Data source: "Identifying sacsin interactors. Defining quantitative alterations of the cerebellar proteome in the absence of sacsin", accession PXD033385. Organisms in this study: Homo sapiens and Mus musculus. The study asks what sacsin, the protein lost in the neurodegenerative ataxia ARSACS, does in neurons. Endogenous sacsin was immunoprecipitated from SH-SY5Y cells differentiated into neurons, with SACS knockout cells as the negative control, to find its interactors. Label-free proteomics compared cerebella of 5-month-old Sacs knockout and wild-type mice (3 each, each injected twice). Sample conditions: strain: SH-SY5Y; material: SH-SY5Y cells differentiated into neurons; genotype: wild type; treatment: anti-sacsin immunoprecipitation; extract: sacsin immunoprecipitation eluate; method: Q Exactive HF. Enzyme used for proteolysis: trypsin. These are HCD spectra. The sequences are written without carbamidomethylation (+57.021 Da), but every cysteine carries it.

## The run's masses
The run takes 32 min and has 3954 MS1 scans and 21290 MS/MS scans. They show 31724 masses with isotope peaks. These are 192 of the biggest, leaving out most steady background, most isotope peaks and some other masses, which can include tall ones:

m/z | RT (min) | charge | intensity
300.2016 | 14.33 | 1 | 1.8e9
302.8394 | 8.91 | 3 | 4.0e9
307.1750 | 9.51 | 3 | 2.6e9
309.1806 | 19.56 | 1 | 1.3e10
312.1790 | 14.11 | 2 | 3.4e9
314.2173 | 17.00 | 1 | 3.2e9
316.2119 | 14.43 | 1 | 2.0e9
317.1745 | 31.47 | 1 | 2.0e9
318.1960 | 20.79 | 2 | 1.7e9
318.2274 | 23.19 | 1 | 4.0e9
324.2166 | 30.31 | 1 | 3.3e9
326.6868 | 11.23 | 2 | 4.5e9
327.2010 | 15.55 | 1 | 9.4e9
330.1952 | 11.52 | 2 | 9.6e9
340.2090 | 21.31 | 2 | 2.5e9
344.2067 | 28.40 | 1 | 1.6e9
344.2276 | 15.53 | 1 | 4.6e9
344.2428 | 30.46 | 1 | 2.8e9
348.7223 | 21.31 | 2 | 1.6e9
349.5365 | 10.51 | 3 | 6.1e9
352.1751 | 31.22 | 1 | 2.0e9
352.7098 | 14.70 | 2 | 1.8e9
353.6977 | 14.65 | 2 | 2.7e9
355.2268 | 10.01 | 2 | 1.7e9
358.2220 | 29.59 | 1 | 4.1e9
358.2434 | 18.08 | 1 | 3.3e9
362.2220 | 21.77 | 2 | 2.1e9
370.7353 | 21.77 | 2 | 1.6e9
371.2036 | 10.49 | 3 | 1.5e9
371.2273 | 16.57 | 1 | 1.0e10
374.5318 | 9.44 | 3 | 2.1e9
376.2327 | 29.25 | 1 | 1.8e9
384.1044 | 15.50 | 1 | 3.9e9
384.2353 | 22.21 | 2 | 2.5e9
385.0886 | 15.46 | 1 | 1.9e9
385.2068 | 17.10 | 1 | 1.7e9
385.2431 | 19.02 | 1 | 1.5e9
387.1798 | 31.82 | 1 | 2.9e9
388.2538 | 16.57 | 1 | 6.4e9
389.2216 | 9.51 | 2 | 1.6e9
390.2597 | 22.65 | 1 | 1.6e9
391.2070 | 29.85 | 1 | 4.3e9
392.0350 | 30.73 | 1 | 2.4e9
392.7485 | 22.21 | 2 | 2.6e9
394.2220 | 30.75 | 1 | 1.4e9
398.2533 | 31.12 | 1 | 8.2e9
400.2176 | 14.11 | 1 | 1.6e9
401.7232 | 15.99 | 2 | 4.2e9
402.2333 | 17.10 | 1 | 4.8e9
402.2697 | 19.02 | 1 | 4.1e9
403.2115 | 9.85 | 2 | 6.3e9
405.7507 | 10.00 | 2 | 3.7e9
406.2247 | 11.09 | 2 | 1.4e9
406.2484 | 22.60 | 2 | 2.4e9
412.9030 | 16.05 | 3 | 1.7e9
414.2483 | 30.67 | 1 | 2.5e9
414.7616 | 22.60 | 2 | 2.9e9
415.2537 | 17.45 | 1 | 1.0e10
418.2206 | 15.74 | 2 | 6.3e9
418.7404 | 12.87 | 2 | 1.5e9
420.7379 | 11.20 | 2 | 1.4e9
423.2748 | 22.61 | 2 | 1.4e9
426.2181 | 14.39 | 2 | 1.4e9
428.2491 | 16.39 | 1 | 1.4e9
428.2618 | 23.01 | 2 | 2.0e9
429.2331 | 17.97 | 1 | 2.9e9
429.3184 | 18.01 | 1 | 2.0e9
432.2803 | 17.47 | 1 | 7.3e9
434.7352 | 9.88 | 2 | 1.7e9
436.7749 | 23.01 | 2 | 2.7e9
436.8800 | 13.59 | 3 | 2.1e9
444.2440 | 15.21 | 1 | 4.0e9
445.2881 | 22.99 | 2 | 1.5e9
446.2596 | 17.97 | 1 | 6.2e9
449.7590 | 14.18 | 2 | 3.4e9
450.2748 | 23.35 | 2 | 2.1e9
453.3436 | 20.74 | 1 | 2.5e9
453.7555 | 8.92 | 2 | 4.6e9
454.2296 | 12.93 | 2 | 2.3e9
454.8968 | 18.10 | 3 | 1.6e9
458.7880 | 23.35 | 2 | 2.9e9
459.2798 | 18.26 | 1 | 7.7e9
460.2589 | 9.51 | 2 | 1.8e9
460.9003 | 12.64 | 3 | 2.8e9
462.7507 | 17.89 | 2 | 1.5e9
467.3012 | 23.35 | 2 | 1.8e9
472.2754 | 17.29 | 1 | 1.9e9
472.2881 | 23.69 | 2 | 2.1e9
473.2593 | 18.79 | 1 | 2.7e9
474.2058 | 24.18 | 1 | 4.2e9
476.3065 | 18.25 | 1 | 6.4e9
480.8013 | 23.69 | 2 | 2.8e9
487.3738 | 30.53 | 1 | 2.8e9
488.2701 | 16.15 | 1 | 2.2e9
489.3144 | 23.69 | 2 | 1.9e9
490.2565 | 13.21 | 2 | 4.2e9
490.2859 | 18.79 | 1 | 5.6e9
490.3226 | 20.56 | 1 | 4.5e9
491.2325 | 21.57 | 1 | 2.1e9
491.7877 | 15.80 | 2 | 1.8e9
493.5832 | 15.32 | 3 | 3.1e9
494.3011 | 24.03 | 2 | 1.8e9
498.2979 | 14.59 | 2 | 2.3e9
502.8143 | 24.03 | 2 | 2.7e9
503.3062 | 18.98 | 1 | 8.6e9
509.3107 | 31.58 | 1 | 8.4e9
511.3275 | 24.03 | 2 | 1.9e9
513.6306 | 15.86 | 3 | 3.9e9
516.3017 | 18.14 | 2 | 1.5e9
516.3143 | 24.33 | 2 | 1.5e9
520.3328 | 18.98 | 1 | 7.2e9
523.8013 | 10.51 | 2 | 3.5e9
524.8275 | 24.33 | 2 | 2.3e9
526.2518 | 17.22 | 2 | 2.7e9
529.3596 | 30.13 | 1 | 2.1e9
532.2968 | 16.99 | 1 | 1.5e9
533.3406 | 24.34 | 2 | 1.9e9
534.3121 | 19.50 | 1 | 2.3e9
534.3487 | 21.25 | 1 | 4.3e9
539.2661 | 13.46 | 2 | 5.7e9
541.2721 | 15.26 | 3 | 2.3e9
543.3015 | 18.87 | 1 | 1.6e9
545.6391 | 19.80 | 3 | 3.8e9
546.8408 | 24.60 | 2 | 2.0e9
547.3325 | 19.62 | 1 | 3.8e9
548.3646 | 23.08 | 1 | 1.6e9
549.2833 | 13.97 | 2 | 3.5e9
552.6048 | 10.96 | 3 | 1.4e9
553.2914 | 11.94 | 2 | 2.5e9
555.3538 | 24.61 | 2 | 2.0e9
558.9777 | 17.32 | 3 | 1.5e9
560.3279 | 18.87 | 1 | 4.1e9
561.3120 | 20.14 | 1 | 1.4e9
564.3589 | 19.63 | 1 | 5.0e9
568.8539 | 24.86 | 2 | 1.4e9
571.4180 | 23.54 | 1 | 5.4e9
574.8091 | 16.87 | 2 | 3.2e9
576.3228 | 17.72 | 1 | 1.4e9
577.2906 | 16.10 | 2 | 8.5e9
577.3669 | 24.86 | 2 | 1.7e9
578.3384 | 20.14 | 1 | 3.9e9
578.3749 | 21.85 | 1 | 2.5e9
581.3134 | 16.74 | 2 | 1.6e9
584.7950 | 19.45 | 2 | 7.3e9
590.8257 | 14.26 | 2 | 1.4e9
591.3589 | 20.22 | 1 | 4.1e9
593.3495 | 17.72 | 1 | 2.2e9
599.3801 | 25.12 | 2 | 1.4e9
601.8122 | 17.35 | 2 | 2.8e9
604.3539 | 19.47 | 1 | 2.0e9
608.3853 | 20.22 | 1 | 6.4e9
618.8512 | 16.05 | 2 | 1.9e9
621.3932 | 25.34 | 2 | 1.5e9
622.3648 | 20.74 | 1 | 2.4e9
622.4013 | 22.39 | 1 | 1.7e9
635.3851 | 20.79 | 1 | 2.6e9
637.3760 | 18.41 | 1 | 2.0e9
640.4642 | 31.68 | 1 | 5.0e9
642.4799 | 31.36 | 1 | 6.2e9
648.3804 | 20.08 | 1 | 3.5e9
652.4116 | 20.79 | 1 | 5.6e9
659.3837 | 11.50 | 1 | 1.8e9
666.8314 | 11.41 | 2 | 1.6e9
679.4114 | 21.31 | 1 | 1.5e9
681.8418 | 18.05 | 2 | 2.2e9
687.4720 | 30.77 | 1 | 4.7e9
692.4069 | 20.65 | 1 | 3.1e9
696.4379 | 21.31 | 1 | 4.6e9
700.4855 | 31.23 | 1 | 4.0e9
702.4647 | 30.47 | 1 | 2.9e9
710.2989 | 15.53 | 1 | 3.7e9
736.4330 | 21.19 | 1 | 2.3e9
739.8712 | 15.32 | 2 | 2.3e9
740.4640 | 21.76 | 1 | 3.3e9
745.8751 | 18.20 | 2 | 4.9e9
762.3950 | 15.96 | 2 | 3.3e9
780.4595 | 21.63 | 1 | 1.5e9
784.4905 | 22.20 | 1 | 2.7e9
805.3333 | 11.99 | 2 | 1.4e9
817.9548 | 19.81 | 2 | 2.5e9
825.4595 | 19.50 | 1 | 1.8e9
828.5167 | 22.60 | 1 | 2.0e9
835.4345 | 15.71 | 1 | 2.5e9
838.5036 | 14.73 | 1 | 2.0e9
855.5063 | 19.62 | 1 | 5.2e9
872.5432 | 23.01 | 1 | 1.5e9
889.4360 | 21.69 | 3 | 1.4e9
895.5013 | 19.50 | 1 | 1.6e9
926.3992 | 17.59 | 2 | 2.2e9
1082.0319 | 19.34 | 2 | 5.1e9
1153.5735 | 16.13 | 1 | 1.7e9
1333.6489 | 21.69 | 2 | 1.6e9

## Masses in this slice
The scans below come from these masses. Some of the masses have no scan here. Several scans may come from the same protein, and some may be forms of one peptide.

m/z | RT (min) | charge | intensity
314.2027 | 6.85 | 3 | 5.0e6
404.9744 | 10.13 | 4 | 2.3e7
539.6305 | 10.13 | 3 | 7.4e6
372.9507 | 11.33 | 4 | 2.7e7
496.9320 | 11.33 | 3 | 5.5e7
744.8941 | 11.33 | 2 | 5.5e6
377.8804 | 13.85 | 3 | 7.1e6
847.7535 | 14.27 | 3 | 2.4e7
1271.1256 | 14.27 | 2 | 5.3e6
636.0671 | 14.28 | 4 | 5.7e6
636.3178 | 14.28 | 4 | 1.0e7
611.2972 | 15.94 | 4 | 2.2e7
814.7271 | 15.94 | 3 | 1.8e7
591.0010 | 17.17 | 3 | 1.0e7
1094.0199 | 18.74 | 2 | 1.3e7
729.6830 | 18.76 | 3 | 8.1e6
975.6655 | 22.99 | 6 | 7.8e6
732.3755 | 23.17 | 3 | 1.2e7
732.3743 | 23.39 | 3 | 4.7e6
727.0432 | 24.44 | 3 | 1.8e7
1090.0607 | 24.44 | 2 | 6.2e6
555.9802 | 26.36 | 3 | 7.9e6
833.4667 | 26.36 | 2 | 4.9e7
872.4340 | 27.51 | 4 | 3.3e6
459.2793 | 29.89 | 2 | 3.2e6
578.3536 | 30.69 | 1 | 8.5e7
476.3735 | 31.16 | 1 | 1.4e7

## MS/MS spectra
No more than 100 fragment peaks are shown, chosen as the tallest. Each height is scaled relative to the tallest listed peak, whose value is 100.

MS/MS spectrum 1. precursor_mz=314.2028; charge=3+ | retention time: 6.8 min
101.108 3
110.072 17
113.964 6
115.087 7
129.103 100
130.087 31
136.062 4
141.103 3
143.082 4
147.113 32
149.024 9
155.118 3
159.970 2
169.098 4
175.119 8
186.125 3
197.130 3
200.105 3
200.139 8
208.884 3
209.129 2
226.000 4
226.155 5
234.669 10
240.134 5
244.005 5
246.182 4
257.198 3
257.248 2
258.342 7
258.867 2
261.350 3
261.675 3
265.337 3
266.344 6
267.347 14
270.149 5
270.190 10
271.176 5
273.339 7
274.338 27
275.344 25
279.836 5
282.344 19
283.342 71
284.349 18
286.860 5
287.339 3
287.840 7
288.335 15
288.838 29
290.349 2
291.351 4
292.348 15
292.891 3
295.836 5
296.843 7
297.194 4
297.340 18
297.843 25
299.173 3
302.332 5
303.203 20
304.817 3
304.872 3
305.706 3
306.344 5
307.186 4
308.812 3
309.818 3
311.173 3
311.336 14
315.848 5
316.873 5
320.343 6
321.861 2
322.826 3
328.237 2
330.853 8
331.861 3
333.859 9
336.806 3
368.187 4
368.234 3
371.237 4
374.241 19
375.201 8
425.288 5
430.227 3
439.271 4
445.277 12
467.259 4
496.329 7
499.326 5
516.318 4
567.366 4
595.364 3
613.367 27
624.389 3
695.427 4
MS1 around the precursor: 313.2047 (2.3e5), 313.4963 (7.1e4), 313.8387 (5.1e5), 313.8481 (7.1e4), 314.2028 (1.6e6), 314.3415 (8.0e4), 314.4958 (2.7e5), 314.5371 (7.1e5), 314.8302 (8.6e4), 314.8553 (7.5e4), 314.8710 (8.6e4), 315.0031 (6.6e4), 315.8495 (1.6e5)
Best candidate: AKKPAAAGVK 99%
Protein: Histone H1.5 (H1-5, P16401)
Annotation:
imm. K 101.108
y(1)-H2O 129.103
y(1)-NH3 130.087
y(1) 147.113
internal AAG 200.105
b(2) 200.139
internal PAA 240.134
y(2) 246.182
internal KPA 297.194
internal AAGV 299.173
y(3) 303.203
y(7)^2 307.186
internal PAAA 311.173
b(3) 328.237
y(8)^2 371.237
y(4) 374.241
b(4) 425.288
y(5) 445.277
internal PAAAGV 467.259
b(5) 496.329
y(6) 516.318
b(6) 567.366
y(7) 613.367
b(8) 695.427

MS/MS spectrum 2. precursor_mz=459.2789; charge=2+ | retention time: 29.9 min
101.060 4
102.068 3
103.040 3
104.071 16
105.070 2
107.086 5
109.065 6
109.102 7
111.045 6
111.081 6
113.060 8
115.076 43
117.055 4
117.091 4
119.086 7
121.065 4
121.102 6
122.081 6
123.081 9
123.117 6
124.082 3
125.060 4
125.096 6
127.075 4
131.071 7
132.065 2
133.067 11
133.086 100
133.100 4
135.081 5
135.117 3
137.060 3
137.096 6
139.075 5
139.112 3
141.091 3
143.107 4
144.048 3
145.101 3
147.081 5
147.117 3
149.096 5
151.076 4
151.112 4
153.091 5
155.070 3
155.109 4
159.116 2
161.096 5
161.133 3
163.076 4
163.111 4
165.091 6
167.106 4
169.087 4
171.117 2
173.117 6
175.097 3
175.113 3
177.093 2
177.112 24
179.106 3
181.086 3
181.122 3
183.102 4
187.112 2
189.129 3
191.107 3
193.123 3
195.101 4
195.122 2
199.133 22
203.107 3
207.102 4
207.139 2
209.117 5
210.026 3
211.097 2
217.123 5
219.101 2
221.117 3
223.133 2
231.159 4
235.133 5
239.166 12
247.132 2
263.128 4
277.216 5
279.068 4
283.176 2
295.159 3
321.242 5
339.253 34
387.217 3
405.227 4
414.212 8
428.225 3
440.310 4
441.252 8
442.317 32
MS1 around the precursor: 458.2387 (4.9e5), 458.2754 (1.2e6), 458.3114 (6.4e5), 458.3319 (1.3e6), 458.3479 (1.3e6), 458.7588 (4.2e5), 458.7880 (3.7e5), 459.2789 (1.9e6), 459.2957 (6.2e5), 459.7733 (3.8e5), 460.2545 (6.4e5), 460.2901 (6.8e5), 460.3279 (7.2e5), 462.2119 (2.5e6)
Best candidate: not identified

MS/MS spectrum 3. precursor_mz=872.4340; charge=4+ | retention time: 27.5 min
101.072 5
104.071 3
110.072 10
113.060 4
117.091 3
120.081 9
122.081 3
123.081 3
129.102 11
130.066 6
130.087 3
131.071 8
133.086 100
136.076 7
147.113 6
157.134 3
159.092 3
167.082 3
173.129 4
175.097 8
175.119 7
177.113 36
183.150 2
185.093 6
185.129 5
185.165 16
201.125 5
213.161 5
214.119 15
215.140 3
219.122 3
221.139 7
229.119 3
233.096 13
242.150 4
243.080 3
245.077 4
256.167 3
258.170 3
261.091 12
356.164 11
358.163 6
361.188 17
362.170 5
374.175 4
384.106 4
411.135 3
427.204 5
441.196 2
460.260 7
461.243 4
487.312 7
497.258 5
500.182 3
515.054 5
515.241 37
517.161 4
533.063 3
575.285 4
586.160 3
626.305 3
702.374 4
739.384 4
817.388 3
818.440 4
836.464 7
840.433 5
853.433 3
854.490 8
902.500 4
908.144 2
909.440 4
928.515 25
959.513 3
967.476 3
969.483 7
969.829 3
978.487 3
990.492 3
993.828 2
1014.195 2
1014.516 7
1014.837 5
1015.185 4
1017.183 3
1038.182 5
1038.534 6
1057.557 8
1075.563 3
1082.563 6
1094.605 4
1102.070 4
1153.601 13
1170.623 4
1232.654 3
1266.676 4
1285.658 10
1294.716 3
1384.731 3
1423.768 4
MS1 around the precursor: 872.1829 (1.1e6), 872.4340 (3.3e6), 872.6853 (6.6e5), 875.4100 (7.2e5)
Best candidate: EMLAAACQM[Oxidation]FLGKTEAEIAHIALETLEGHQR isolated at M+2 90%
Protein: Flotillin-1 (FLOT1, O75955)
Annotation:
imm. Q 101.072
imm. H 110.072
imm. F 120.081
y(1) 175.119
internal AAA 214.119
a(2) 233.096
b(2)-H2O 243.080
internal LAA 256.167
b(2) 261.091
b(3)-H2O 356.164
y(6)-H2O^2 361.188
b(3) 374.175
b(4)-H2O 427.204
y(4) 497.258
y(5) 626.305
y(12)^2 702.374
y(6) 739.384
y(7) 840.433
y(8) 969.483
y(26)^3 990.492
y(9) 1082.563
y(20)^2 1102.070
y(10) 1153.601
y(11) 1266.676

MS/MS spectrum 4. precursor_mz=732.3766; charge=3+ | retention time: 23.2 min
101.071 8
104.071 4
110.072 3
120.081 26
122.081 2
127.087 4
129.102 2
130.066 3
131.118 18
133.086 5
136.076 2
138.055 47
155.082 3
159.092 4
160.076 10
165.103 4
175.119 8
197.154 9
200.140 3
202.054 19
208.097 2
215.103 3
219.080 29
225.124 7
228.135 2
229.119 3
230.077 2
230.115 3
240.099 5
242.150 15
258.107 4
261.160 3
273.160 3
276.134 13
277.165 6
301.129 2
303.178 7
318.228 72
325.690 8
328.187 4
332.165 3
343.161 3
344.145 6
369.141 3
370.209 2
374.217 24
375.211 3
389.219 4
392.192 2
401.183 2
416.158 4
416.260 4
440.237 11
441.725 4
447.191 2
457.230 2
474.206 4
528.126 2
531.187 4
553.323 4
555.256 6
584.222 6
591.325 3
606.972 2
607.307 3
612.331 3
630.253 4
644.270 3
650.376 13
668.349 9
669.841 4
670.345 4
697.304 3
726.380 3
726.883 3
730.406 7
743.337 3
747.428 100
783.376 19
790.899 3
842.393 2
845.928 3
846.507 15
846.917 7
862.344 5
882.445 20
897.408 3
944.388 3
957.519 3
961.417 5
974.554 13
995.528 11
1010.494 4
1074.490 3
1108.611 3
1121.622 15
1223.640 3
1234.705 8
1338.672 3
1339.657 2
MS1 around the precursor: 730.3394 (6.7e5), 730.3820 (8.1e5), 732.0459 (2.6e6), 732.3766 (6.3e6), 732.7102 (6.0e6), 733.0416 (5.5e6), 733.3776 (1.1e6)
Best candidate: AM[Oxidation]IDNWDVLFQVPPHIQR 99%
Protein: Rho GTPase-activating protein 36 (ARHGAP36, Q6ZRI8)
Annotation:
imm. Q 101.071
imm. H 110.072
imm. F 120.081
b(2)-CH4SO 155.082
imm. W 159.092
y(1) 175.119
b(2) 219.080
y(4)^2 277.165
y(2) 303.178
y(5)^2 325.690
internal DVL 328.187
b(3) 332.165
internal IDN 343.161
y(6)^2 374.217
internal LFQ 389.219
internal WDV 401.183
internal DNW 416.158
y(3) 416.260
b(4) 447.191
internal DNWD 531.187
y(4) 553.323
y(5) 650.376
y(6)-NH3 730.406
y(6) 747.428
b(7) 862.344
b(8)-CH4SO 897.408
b(8)-NH3 944.388
y(8)-NH3 957.519
b(8) 961.417
y(8) 974.554
b(9)-CH4SO 1010.494
b(9) 1074.490
y(9) 1121.622
y(10) 1234.705

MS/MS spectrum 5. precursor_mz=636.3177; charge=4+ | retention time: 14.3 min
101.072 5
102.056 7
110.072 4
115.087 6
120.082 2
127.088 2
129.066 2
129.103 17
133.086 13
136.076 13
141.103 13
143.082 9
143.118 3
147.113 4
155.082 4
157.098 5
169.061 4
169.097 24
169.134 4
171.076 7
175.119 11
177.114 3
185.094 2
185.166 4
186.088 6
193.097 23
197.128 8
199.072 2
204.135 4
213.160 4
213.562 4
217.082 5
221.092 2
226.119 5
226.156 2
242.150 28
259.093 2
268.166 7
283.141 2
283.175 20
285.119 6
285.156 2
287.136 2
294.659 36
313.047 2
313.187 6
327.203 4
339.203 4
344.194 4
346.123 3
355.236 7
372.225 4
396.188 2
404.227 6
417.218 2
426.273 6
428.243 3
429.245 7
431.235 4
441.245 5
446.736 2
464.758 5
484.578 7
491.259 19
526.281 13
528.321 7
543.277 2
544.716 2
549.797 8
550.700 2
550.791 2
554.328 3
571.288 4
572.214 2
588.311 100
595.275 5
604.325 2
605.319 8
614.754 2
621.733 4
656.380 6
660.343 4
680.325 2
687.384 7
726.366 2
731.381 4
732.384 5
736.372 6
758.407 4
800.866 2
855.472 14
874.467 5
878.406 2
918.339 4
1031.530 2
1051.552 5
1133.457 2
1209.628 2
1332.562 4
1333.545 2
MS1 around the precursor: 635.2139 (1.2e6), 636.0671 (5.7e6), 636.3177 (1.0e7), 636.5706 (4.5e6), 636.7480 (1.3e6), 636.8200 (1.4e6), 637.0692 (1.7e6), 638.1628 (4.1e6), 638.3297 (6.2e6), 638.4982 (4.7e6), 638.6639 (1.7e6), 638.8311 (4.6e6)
Best candidate: AAVLAQSKPSDEGSSEEPAVPSGTAR isolated at M+1 90%
Protein: Rho GTPase-activating protein 36 (ARHGAP36, Q6ZRI8)
Annotation:
imm. Q 101.072
imm. E 102.056
a(2) 115.087
internal PA-CO 141.103
b(2) 143.082
internal PS-CO 157.098
internal PA 169.097
internal VP-CO 169.134
y(1) 175.119
internal PS 185.094
internal VL-CO 185.166
internal VP 197.128
internal SE-H2O 199.072
internal VL 213.160
internal SE 217.082
internal KP 226.156
b(3) 242.150
internal EE 259.093
internal PAV 268.166
internal AQS 287.136
y(6)^2 294.659
internal LAQ 313.187
y(7)^2 344.194
internal SEE 346.123
b(4) 355.236
y(4) 404.227
b(5) 426.273
y(9)^2 428.243
internal QSKP 441.245
y(5) 491.259
b(11)-NH3^2 526.281
b(6) 554.328
y(6)-NH3 571.288
y(6) 588.311
y(7) 687.384
y(8) 758.407
y(9) 855.472
b(11)-NH3 1051.552

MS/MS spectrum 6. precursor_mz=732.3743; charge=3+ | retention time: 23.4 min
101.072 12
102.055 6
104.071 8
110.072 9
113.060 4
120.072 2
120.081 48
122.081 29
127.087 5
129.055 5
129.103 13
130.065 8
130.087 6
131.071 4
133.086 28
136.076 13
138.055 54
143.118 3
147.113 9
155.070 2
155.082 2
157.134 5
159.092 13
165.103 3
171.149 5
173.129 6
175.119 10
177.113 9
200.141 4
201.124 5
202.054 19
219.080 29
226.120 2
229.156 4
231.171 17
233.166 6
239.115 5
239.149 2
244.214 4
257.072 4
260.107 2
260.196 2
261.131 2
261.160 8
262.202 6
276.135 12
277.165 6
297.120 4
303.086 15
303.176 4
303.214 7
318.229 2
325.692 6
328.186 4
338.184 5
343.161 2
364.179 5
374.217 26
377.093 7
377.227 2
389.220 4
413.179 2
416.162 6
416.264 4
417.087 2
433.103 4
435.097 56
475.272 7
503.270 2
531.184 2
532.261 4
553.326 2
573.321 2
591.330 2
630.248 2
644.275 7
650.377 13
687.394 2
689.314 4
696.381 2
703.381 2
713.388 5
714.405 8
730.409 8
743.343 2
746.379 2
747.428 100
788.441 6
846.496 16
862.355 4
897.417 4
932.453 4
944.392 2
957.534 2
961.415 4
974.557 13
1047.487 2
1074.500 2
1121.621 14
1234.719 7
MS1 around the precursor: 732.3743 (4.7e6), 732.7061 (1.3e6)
Same precursor as scan 4 and at about the same time. Recurring here: scan 4's y(4)^2, y(5), y(5)^2, y(6), y(6)^2, y(8), y(9) and y(10).
Best candidate: AM[Oxidation]IDNWDVLFQVPPHIQR 99%
Protein: Rho GTPase-activating protein 36 (ARHGAP36, Q6ZRI8)
Annotation:
imm. Q 101.072
imm. H 110.072
imm. F 120.081
b(2)-CH4SO 155.082
imm. W 159.092
y(1) 175.119
b(2) 219.080
y(4)^2 277.165
y(2) 303.176
y(5)^2 325.692
internal DVL 328.186
internal IDN 343.161
y(6)^2 374.217
internal LFQ 389.220
internal DNW 416.162
y(3) 416.264
internal DNWD 531.184
y(4) 553.326
y(5) 650.377
y(6)-NH3 730.409
y(6) 747.428
y(7) 846.496
b(7) 862.355
b(8)-CH4SO 897.417
b(8)-NH3 944.392
y(8)-NH3 957.534
b(8) 961.415
y(8) 974.557
b(9) 1074.500
y(9) 1121.621
y(10) 1234.719

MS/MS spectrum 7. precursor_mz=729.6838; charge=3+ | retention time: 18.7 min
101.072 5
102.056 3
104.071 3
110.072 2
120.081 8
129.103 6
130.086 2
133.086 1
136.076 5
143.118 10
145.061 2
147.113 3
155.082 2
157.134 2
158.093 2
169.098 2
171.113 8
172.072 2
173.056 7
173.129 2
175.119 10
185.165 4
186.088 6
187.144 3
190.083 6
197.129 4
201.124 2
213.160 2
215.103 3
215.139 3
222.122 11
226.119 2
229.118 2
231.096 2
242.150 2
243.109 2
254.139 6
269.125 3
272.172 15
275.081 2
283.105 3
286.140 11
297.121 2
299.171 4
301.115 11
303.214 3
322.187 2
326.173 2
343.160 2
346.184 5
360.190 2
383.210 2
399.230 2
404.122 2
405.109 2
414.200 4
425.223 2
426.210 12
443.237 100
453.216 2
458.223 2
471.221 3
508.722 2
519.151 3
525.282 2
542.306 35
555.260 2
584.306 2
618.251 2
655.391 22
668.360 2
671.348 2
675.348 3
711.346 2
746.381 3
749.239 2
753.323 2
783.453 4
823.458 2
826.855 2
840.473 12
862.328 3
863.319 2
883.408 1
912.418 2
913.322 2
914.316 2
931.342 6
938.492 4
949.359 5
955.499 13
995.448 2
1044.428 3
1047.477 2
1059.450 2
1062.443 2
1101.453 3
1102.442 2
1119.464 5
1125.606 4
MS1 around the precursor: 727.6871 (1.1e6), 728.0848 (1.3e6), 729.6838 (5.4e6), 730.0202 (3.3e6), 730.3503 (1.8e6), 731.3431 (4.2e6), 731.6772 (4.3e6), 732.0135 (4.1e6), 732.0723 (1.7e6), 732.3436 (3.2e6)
Best candidate: ITENCEDSIGIDGQLVPGNR 99%
Protein: Rho GTPase-activating protein 36 (ARHGAP36, Q6ZRI8)
Annotation:
imm. Q 101.072
imm. E 102.056
internal IG-CO 143.118
internal DG-CO 145.061
internal PG 155.082
y(1)-NH3 158.093
internal IG 171.113
internal GN 172.072
internal DG 173.056
internal SI-CO 173.129
y(1) 175.119
internal LV-CO 185.165
internal GQ 186.088
a(2) 187.144
b(2)-H2O 197.129
internal SI 201.124
internal LV 213.160
b(2) 215.139
y(4)^2 222.122
internal ID 229.118
internal TE 231.096
internal QL 242.150
internal PGN 269.125
internal NC 275.081
internal GID 286.140
internal GQL 299.171
internal DGQ 301.115
b(3)-H2O 326.173
internal GIDG 343.160
y(3) 346.184
internal ENC 404.122
internal CED 405.109
internal IDGQ 414.200
y(4)-NH3 426.210
y(4) 443.237
b(4) 458.223
internal NCED 519.151
y(5)-NH3 525.282
y(5) 542.306
b(5) 618.251
y(6) 655.391
y(7) 783.453
y(8) 840.473
b(7) 862.328
b(8)-H2O 931.342
b(8) 949.359
y(9) 955.499
b(9)-H2O 1044.428
b(9) 1062.443
b(10)-H2O 1101.453
b(10)-NH3 1102.442
b(10) 1119.464
y(11) 1125.606

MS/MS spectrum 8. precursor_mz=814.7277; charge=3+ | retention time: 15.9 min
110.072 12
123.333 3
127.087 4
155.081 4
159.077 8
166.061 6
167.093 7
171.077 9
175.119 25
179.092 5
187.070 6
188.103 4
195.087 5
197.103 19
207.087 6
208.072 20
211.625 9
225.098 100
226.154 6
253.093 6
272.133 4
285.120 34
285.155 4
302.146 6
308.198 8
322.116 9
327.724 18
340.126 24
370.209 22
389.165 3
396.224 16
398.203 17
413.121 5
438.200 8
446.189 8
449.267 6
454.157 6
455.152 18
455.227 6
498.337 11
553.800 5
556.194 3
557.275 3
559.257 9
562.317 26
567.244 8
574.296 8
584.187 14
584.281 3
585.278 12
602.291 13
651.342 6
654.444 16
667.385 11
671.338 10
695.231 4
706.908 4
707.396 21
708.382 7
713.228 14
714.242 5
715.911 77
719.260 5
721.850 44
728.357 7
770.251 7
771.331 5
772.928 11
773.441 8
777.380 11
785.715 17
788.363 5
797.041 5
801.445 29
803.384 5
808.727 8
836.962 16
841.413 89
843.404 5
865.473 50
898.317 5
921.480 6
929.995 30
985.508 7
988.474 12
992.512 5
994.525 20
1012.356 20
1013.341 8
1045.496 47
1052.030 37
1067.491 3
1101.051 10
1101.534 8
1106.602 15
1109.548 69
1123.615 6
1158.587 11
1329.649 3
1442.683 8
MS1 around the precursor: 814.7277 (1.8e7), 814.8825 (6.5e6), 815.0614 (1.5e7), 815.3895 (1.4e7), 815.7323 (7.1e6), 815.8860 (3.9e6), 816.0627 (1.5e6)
Best candidate: SHDDEEGAGNPPIPEQDRPLLR 99%
Protein: Rho GTPase-activating protein 36 (ARHGAP36, Q6ZRI8)
Annotation:
imm. H 110.072
internal EG-CO 159.077
y(1) 175.119
internal EG 187.070
a(2) 197.103
b(2)-H2O 207.087
b(2) 225.098
internal HD 253.093
internal DR 272.133
internal PPI 308.198
b(3)-H2O 322.116
y(5)^2 327.724
b(3) 340.126
y(7)^2 449.267
b(4) 455.152
y(4) 498.337
y(9)-NH3^2 553.800
y(9)^2 562.317
b(5) 584.187
y(5) 654.444
y(11)^2 667.385
b(6)-H2O 695.231
y(12)-H2O^2 706.908
y(12)-NH3^2 707.396
b(6) 713.228
y(12)^2 715.911
b(7) 770.251
y(13)^2 772.928
y(21)^3 785.715
y(14)^2 801.445
precursor-H2O^3 808.727
y(15)^2 836.962
y(16)^2 865.473
b(9) 898.317
y(17)-NH3^2 921.480
y(17)^2 929.995
y(18)-H2O^2 985.508
y(18)^2 994.525
b(10) 1012.356
y(19)^2 1052.030
y(9)-NH3 1106.602
y(20)^2 1109.548
y(9) 1123.615

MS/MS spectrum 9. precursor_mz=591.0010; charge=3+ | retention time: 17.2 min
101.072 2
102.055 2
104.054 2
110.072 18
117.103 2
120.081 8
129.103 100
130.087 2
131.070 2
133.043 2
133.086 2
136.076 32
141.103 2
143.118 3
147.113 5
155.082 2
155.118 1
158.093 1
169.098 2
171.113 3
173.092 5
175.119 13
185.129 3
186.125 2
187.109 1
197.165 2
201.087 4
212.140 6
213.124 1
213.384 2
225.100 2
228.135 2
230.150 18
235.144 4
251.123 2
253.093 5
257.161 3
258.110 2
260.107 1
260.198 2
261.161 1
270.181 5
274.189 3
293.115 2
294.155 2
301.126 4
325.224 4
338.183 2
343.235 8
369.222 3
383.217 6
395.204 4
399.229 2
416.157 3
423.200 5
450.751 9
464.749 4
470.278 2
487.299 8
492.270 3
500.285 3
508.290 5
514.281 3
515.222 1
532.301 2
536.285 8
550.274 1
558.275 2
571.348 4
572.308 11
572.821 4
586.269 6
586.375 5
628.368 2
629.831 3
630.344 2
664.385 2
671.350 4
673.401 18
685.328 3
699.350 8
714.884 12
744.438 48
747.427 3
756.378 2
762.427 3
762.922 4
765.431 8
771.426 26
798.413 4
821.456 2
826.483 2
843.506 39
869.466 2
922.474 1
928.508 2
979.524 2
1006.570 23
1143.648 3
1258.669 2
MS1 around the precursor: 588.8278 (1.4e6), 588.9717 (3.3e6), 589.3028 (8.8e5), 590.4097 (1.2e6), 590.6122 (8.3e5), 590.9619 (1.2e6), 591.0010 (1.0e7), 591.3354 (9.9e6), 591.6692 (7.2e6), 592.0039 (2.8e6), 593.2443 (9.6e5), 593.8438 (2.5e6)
Best candidate: TKLGIDHYVASVNVVR 99%
Protein: Rho GTPase-activating protein 36 (ARHGAP36, Q6ZRI8)
Annotation:
imm. H 110.072
imm. Y 136.076
internal LG-CO 143.118
y(1)-NH3 158.093
internal SV-H2O 169.098
internal LG 171.113
y(1) 175.119
internal SV 187.109
b(2)-H2O 212.140
b(2)-NH3 213.124
internal DH-CO 225.100
b(2) 230.150
internal DH 253.093
y(2)-NH3 257.161
y(2) 274.189
b(3)-H2O 325.224
b(3) 343.235
b(7)^2 383.217
internal DHY 416.157
internal GIDH 423.200
b(8)^2 464.749
y(4)-NH3 470.278
y(4) 487.299
b(9)^2 514.281
internal DHYV 515.222
b(6) 628.368
y(11)^2 629.831
y(6) 673.401
y(13)^2 714.884
y(7) 744.438
y(14)-H2O^2 762.427
y(14)-H2O^2 isotope 762.922
b(7) 765.431
y(14)^2 771.426
y(8)-NH3 826.483
y(8) 843.506
y(9) 1006.570

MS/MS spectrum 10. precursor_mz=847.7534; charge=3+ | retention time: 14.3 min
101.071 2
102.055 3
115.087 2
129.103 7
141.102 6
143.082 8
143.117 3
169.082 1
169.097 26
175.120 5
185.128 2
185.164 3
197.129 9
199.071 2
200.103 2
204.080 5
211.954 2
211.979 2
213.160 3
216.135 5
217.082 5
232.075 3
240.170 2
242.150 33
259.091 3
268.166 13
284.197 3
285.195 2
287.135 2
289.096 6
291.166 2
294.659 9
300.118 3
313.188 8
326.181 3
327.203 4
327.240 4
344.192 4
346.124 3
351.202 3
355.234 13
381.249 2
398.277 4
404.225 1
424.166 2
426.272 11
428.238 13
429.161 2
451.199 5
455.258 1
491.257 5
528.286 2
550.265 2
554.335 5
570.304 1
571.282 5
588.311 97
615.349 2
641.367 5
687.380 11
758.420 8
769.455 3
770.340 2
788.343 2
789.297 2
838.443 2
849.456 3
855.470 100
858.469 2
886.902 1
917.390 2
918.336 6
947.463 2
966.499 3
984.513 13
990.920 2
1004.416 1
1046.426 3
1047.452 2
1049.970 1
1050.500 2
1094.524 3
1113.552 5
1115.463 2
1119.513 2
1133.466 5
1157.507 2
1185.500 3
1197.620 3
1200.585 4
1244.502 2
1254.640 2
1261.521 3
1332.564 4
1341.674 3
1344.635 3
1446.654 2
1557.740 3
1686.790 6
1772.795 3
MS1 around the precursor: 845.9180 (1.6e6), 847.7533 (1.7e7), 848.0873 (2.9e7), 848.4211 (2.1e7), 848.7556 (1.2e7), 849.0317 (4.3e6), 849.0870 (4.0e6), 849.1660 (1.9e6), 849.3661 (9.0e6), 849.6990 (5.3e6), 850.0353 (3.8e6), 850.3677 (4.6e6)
Best candidate: AAVLAQSKPSDEGSSEEPAVPSGTAR 99%
Protein: Rho GTPase-activating protein 36 (ARHGAP36, Q6ZRI8)
Annotation:
imm. Q 101.071
imm. E 102.055
a(2) 115.087
internal PA-CO 141.102
b(2) 143.082
internal PA 169.097
y(1) 175.120
internal LA 185.128
internal VL-CO 185.164
internal VP 197.129
internal SE-H2O 199.071
internal AQ 200.103
internal VL 213.160
internal SK 216.135
internal SE 217.082
b(3) 242.150
internal EE 259.091
internal PAV 268.166
internal AVL 284.197
internal AQS 287.135
y(6)^2 294.659
internal PSD 300.118
internal LAQ 313.188
a(4) 327.240
y(7)^2 344.192
internal SEE 346.124
b(4) 355.234
a(5) 398.277
y(4) 404.225
b(5) 426.272
y(9)^2 428.238
internal PSDE 429.161
y(5) 491.257
b(6) 554.335
y(6)-H2O 570.304
y(6)-NH3 571.282
y(6) 588.311
b(7) 641.367
y(7) 687.380
y(8) 758.420
b(8) 769.455
y(9)-NH3 838.443
y(9) 855.470
y(18)^2 886.902
y(10)-H2O 966.499
y(10) 984.513
y(11) 1113.552
b(12) 1197.620
y(12) 1200.585
b(13) 1254.640
b(14) 1341.674
y(14) 1344.635
b(16) 1557.740
b(17) 1686.790
y(18) 1772.795

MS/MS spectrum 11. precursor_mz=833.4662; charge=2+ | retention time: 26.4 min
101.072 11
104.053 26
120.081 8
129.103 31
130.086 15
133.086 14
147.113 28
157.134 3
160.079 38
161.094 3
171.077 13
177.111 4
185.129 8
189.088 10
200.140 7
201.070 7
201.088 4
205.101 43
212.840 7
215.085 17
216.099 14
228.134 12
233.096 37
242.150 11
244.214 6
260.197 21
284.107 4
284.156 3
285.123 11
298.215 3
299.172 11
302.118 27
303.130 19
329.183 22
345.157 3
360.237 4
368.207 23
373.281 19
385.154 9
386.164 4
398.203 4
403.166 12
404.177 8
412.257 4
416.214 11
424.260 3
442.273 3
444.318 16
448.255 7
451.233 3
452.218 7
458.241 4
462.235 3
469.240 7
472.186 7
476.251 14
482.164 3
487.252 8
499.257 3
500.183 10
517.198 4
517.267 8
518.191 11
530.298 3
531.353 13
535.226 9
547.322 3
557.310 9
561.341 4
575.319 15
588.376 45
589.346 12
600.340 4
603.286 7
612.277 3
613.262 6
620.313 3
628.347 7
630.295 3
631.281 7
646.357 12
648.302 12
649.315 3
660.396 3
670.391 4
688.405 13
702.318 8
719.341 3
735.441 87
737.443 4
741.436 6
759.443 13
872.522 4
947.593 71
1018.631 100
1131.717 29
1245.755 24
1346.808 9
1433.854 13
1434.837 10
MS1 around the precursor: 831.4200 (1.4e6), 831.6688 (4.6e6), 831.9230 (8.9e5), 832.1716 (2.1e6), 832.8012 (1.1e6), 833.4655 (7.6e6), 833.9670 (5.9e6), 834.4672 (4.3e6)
Best candidate: MTSTNLALVFGSALLK 99%
Protein: Rho GTPase-activating protein 36 (ARHGAP36, Q6ZRI8)
Annotation:
imm. M 104.053
imm. F 120.081
y(1)-H2O 129.103
y(1)-NH3 130.086
y(1) 147.113
internal LA-CO 157.134
internal TS-CO 161.094
internal TS-H2O 171.077
internal LA 185.129
internal TS 189.088
internal NL-CO 200.140
a(2) 205.101
b(2)-H2O 215.085
internal TN 216.099
internal NL 228.134
b(2) 233.096
y(2) 260.197
internal STN-H2O 285.123
internal LAL 298.215
internal NLA 299.172
b(3)-H2O 302.118
internal STN 303.130
internal TNL 329.183
y(3) 373.281
b(4)-H2O 403.166
internal TSTN 404.177
internal NLAL 412.257
internal STNL 416.214
y(4) 444.318
b(5)-NH3 518.191
y(5) 531.353
y(6) 588.376
a(6) 620.313
b(6)-H2O 630.295
b(6)-NH3 631.281
b(6) 648.302
b(7)-NH3 702.318
b(7) 719.341
y(7) 735.441
y(9) 947.593
y(10) 1018.631
y(11) 1131.717
y(12) 1245.755
y(13) 1346.808

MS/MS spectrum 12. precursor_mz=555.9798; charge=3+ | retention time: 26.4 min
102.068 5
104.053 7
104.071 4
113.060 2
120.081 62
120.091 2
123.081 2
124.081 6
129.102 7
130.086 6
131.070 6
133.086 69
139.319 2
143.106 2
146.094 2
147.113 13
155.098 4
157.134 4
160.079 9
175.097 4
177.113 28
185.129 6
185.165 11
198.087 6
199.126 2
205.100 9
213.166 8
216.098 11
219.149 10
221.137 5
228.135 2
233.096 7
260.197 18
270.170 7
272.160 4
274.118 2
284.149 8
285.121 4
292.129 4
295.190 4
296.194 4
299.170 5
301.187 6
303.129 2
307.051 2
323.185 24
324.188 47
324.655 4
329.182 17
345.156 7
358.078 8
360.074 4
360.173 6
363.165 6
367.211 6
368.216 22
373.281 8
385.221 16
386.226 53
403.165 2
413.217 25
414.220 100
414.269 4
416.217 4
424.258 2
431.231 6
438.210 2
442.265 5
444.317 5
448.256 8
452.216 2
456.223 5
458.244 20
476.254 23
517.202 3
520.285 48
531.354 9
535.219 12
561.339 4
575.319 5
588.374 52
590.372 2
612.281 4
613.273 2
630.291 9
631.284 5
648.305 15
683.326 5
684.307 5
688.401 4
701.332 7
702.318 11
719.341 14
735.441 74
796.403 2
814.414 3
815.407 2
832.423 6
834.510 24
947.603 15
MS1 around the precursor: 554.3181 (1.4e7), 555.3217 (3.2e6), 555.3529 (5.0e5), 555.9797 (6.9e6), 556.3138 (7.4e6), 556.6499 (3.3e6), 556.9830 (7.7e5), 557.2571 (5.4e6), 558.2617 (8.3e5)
The same neutral mass as scan 11, in a different charge state and at about the same time. Shared peaks include scan 11's y(1), y(2), y(3), y(4), y(5), y(6), y(7) and y(9).
Best candidate: MTSTNLALVFGSALLK 99%
Protein: Rho GTPase-activating protein 36 (ARHGAP36, Q6ZRI8)
Annotation:
imm. M 104.053
imm. F 120.081
y(1)-H2O 129.102
y(1)-NH3 130.086
y(1) 147.113
internal GSA-H2O 198.087
a(2) 205.100
internal GSA 216.098
b(2) 233.096
y(2) 260.197
internal SAL 272.160
internal STN-H2O 285.121
a(3) 292.129
internal NLA 299.170
internal STN 303.129
internal TNL 329.182
internal FGSA 363.165
y(3) 373.281
b(4)-H2O 403.165
internal STNL 416.217
y(4) 444.317
y(5) 531.354
b(5) 535.219
y(6) 588.374
b(6)-H2O 630.291
b(6) 648.305
b(7)-H2O 701.332
b(7)-NH3 702.318
b(7) 719.341
y(7) 735.441
b(8)-H2O 814.414
b(8)-NH3 815.407
b(8) 832.423
y(8) 834.510
y(9) 947.603

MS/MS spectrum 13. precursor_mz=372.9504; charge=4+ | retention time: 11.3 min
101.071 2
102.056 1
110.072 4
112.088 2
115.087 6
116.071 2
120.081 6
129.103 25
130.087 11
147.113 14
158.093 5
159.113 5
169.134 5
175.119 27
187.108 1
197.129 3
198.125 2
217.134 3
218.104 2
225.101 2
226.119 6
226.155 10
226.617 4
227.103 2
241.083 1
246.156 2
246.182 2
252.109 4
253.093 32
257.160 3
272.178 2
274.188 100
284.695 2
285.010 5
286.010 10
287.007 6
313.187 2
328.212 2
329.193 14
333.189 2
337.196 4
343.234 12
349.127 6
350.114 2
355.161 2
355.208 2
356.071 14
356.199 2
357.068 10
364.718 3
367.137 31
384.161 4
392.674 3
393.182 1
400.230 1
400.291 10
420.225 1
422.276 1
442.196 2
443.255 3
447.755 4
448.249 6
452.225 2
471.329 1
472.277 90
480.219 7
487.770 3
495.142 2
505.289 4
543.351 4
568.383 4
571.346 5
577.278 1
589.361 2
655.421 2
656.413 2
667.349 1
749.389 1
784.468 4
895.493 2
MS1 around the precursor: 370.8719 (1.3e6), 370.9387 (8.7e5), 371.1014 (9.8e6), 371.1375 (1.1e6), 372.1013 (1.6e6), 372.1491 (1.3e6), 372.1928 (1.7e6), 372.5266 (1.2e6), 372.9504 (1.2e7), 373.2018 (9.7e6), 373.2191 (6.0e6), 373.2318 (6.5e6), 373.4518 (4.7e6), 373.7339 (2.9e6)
Best candidate: DHNIPQESPKPVK 99%
Protein: Isoform 2 of Myosin-10 (MYH10, P35580-2) (or a close relative)
Annotation:
imm. Q 101.071
imm. E 102.056
imm. H 110.072
y(1)-H2O 129.103
y(1)-NH3 130.087
y(1) 147.113
a(2) 225.101
y(2) 246.182
b(2) 253.093
y(5)^2 284.695
internal SPK 313.187
y(6)^2 328.212
y(9)^3 337.196
y(3) 343.234
b(3)-H2O 349.127
b(3)-NH3 350.114
internal PQE 355.161
b(3) 367.137
internal PKPV 422.276
internal PQES 442.196
y(8)-H2O^2 447.755
y(8)-NH3^2 448.249
a(4) 452.225
y(4) 471.329
b(4) 480.219
y(9)^2 505.289
y(5) 568.383
b(5) 577.278
y(6) 655.421
y(7) 784.468
y(8)-NH3 895.493

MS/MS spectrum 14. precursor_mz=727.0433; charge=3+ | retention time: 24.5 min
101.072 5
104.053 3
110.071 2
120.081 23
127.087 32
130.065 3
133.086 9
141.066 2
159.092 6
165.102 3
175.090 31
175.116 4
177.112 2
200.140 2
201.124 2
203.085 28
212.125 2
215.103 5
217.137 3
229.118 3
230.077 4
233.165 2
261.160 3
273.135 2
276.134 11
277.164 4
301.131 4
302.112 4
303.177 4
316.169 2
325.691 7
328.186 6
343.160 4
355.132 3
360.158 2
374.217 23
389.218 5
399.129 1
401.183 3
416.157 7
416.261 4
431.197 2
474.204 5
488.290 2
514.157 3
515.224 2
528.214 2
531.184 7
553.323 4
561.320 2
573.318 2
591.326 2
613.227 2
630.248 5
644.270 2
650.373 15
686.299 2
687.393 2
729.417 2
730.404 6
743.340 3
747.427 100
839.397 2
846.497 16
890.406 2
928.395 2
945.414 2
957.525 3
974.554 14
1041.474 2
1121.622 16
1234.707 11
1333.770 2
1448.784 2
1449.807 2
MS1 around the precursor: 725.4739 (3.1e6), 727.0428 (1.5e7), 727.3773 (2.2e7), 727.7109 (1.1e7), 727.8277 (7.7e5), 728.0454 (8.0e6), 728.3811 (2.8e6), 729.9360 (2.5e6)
Relative to scan 6, this peptide measures about 15.99 Da lighter. Recurring here: that scan's y(5), y(5)^2, y(6), y(6)^2, y(7), y(8), y(9) and y(10). Moved by the same mass: scan 6's b(2) to 203.085, b(8) to 945.414.
Best candidate: AMIDNWDVLFQVPPHIQR 99%
Protein: Rho GTPase-activating protein 36 (ARHGAP36, Q6ZRI8)
Annotation:
imm. Q 101.072
imm. M 104.053
imm. H 110.071
imm. F 120.081
imm. W 159.092
a(2) 175.090
y(1) 175.116
internal ID-CO 201.124
b(2) 203.085
internal DV 215.103
internal ID 229.118
internal DN 230.077
internal LF-CO 233.165
internal LF 261.160
internal NW-CO 273.135
internal FQ 276.134
y(4)^2 277.164
internal NW 301.131
internal WD 302.112
y(2) 303.177
b(3) 316.169
y(5)^2 325.691
internal DVL 328.186
internal IDN 343.160
internal MID 360.158
y(6)^2 374.217
internal LFQ 389.218
internal WDV 401.183
internal DNW 416.157
y(3) 416.261
b(4) 431.197
internal MIDN 474.204
internal VLFQ 488.290
internal NWDV 515.224
b(5)-NH3 528.214
internal DNWD 531.184
y(4) 553.323
y(9)^2 561.320
internal PPHIQ 573.318
y(5) 650.373
y(6)-NH3 730.404
y(6) 747.427
y(7) 846.497
b(8)-NH3 928.395
b(8) 945.414
y(8)-NH3 957.525
y(8) 974.554
b(9)-NH3 1041.474
y(9) 1121.622
y(10) 1234.707
y(11) 1333.770

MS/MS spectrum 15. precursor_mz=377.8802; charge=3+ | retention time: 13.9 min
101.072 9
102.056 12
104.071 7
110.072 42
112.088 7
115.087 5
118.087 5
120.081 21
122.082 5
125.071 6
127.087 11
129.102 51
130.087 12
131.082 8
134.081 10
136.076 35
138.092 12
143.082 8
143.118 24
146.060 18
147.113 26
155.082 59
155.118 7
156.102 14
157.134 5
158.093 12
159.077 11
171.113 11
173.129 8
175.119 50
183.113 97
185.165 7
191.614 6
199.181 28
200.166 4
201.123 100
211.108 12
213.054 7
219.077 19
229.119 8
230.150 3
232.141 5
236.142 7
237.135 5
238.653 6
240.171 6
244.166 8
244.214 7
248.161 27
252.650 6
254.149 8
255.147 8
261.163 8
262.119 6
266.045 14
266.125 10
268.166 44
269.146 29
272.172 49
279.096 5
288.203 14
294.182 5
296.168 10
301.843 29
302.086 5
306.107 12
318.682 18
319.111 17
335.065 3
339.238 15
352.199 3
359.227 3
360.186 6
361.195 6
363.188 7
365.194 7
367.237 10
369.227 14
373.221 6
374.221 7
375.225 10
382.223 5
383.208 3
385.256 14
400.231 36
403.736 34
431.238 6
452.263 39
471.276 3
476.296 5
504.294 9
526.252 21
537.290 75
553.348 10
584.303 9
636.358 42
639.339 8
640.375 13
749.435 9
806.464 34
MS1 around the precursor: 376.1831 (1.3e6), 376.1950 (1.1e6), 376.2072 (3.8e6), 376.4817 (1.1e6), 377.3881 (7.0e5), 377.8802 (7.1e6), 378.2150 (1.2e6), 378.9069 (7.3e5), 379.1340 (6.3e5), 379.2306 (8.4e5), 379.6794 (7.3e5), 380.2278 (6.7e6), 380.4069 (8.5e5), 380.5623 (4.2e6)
Best candidate: EVPGLVHQPR 99%
Protein: Uncharacterized protein C1orf21 (C1orf21, Q9H246)
Annotation:
imm. Q 101.072
a(1) 102.056
imm. H 110.072
imm. R-NH3 112.088
y(1)-NH3 158.093
y(1) 175.119
a(2) 201.123
b(2)-H2O 211.108
b(2) 229.119
internal VPG 254.149
y(2)-NH3 255.147
internal PGL 268.166
y(4)^2 269.146
y(2) 272.172
y(8)^3 301.843
y(5)^2 318.682
internal VHQ 365.194
internal VPGL 367.237
y(6)^2 375.225
y(3)-H2O 382.223
y(3)-NH3 383.208
y(3) 400.231
y(7)^2 403.736
y(8)^2 452.263
internal PGLVH 504.294
y(4) 537.290
y(5) 636.358
y(6) 749.435
y(7) 806.464

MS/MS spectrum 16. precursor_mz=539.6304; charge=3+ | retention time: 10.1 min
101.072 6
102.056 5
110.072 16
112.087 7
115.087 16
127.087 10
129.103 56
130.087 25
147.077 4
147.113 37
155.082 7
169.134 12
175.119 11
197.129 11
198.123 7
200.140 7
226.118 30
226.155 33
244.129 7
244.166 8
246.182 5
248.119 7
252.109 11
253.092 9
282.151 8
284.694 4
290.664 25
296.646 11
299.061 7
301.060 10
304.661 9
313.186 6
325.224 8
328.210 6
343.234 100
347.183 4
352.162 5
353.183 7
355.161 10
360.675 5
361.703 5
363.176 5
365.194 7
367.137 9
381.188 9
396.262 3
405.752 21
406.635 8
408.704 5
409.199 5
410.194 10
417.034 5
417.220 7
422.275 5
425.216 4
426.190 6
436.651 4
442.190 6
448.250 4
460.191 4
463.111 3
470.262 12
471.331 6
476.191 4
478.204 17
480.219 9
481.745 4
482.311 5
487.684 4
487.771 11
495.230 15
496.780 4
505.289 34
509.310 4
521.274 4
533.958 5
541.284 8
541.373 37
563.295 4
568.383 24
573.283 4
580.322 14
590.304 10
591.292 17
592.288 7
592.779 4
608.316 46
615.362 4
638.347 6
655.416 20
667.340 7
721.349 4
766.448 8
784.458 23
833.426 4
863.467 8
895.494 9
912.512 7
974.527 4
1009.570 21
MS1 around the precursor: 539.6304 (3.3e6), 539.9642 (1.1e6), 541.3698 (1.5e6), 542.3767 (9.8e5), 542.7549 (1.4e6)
Compared with scan 13, the neutral mass is about 128.10 Da heavier. The peaks in common include scan 13's y(3), y(4), y(5), y(5)^2, y(6), y(6)^2, y(7) and y(9)^2. Moved by the same mass: that scan's b(2) to 381.188 (b(3) here), b(3) to 495.230 (b(4) here), b(4) to 608.316 (b(5) here).
Best candidate: KDHNIPQESPKPVK 99%
Protein: Isoform 2 of Myosin-10 (MYH10, P35580-2) (or a close relative)
Annotation:
imm. Q 101.072
imm. E 102.056
imm. H 110.072
y(1)-H2O 129.103
y(1)-NH3 130.087
y(1) 147.113
internal PV-CO 169.134
internal PV 197.129
b(2)-H2O 226.118
internal PK 226.155
b(2) 244.129
y(2) 246.182
b(4)^2 248.119
internal HN 252.109
internal DH 253.092
y(5)^2 284.694
b(5)^2 304.661
internal SPK 313.186
y(3)-H2O 325.224
y(6)^2 328.210
y(3) 343.234
internal PQE 355.161
b(3)-H2O 363.176
internal HNI 365.194
internal DHN 367.137
b(3) 381.188
b(7)-NH3^2 408.704
b(7)^2 417.220
internal PKPV 422.275
y(8)-NH3^2 448.250
y(4) 471.331
b(4)-NH3 478.204
internal DHNI 480.219
b(4) 495.230
y(9)-NH3^2 496.780
y(9)^2 505.289
precursor-NH3^3 533.958
y(5) 568.383
a(5) 580.322
b(5)-H2O 590.304
b(5)-NH3 591.292
b(5) 608.316
y(6) 655.416
internal PQESPK 667.340
y(7)-H2O 766.448
y(7) 784.458
b(7) 833.426
y(8)-NH3 895.494
y(8) 912.512
y(9) 1009.570

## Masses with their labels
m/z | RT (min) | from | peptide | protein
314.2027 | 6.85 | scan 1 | AKKPAAAGVK | H1-5
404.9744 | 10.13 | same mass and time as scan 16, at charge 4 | KDHNIPQESPKPVK | MYH10 (or a close relative)
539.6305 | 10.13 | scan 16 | KDHNIPQESPKPVK | MYH10 (or a close relative)
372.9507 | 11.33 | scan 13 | DHNIPQESPKPVK | MYH10 (or a close relative)
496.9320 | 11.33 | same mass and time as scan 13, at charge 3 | DHNIPQESPKPVK | MYH10 (or a close relative)
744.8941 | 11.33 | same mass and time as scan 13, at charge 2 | DHNIPQESPKPVK | MYH10 (or a close relative)
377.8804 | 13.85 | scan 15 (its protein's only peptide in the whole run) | EVPGLVHQPR | C1orf21 (rests on one peptide)
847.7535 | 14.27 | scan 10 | AAVLAQSKPSDEGSSEEPAVPSGTAR | ARHGAP36
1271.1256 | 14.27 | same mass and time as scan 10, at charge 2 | AAVLAQSKPSDEGSSEEPAVPSGTAR | ARHGAP36
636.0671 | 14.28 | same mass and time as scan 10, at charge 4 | AAVLAQSKPSDEGSSEEPAVPSGTAR | ARHGAP36
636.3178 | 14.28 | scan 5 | AAVLAQSKPSDEGSSEEPAVPSGTAR isolated at M+1 | ARHGAP36
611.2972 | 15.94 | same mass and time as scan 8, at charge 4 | SHDDEEGAGNPPIPEQDRPLLR | ARHGAP36
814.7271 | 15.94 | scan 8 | SHDDEEGAGNPPIPEQDRPLLR | ARHGAP36
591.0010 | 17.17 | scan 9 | TKLGIDHYVASVNVVR | ARHGAP36
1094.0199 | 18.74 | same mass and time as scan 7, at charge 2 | ITENCEDSIGIDGQLVPGNR | ARHGAP36
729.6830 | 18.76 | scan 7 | ITENCEDSIGIDGQLVPGNR | ARHGAP36
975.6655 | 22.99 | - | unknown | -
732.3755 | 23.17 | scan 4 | AM[Oxidation]IDNWDVLFQVPPHIQR | ARHGAP36
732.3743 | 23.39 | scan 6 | AM[Oxidation]IDNWDVLFQVPPHIQR | ARHGAP36
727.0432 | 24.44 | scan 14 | AMIDNWDVLFQVPPHIQR | ARHGAP36
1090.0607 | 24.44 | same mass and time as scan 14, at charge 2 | AMIDNWDVLFQVPPHIQR | ARHGAP36
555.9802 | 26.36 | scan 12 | MTSTNLALVFGSALLK | ARHGAP36
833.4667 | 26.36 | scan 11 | MTSTNLALVFGSALLK | ARHGAP36
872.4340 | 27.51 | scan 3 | EMLAAACQM[Oxidation]FLGKTEAEIAHIALETLEGHQR isolated at M+2 | FLOT1
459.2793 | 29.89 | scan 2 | unknown | -
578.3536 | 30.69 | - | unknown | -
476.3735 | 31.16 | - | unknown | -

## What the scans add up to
- Scans 4, 5, 6, 7, 8, 9, 10, 11, 12 and 14: 6 peptides of Rho GTPase-activating protein 36 (ARHGAP36, Q6ZRI8). These scans cover residues 354-389, 401-434 and 484-531 of its 547 residues.
- Scans 13 and 16: 2 peptides of Isoform 2 of Myosin-10 (MYH10, P35580-2). These scans cover residues 206-219 of its 1992 residues. Each could also come from a close relative.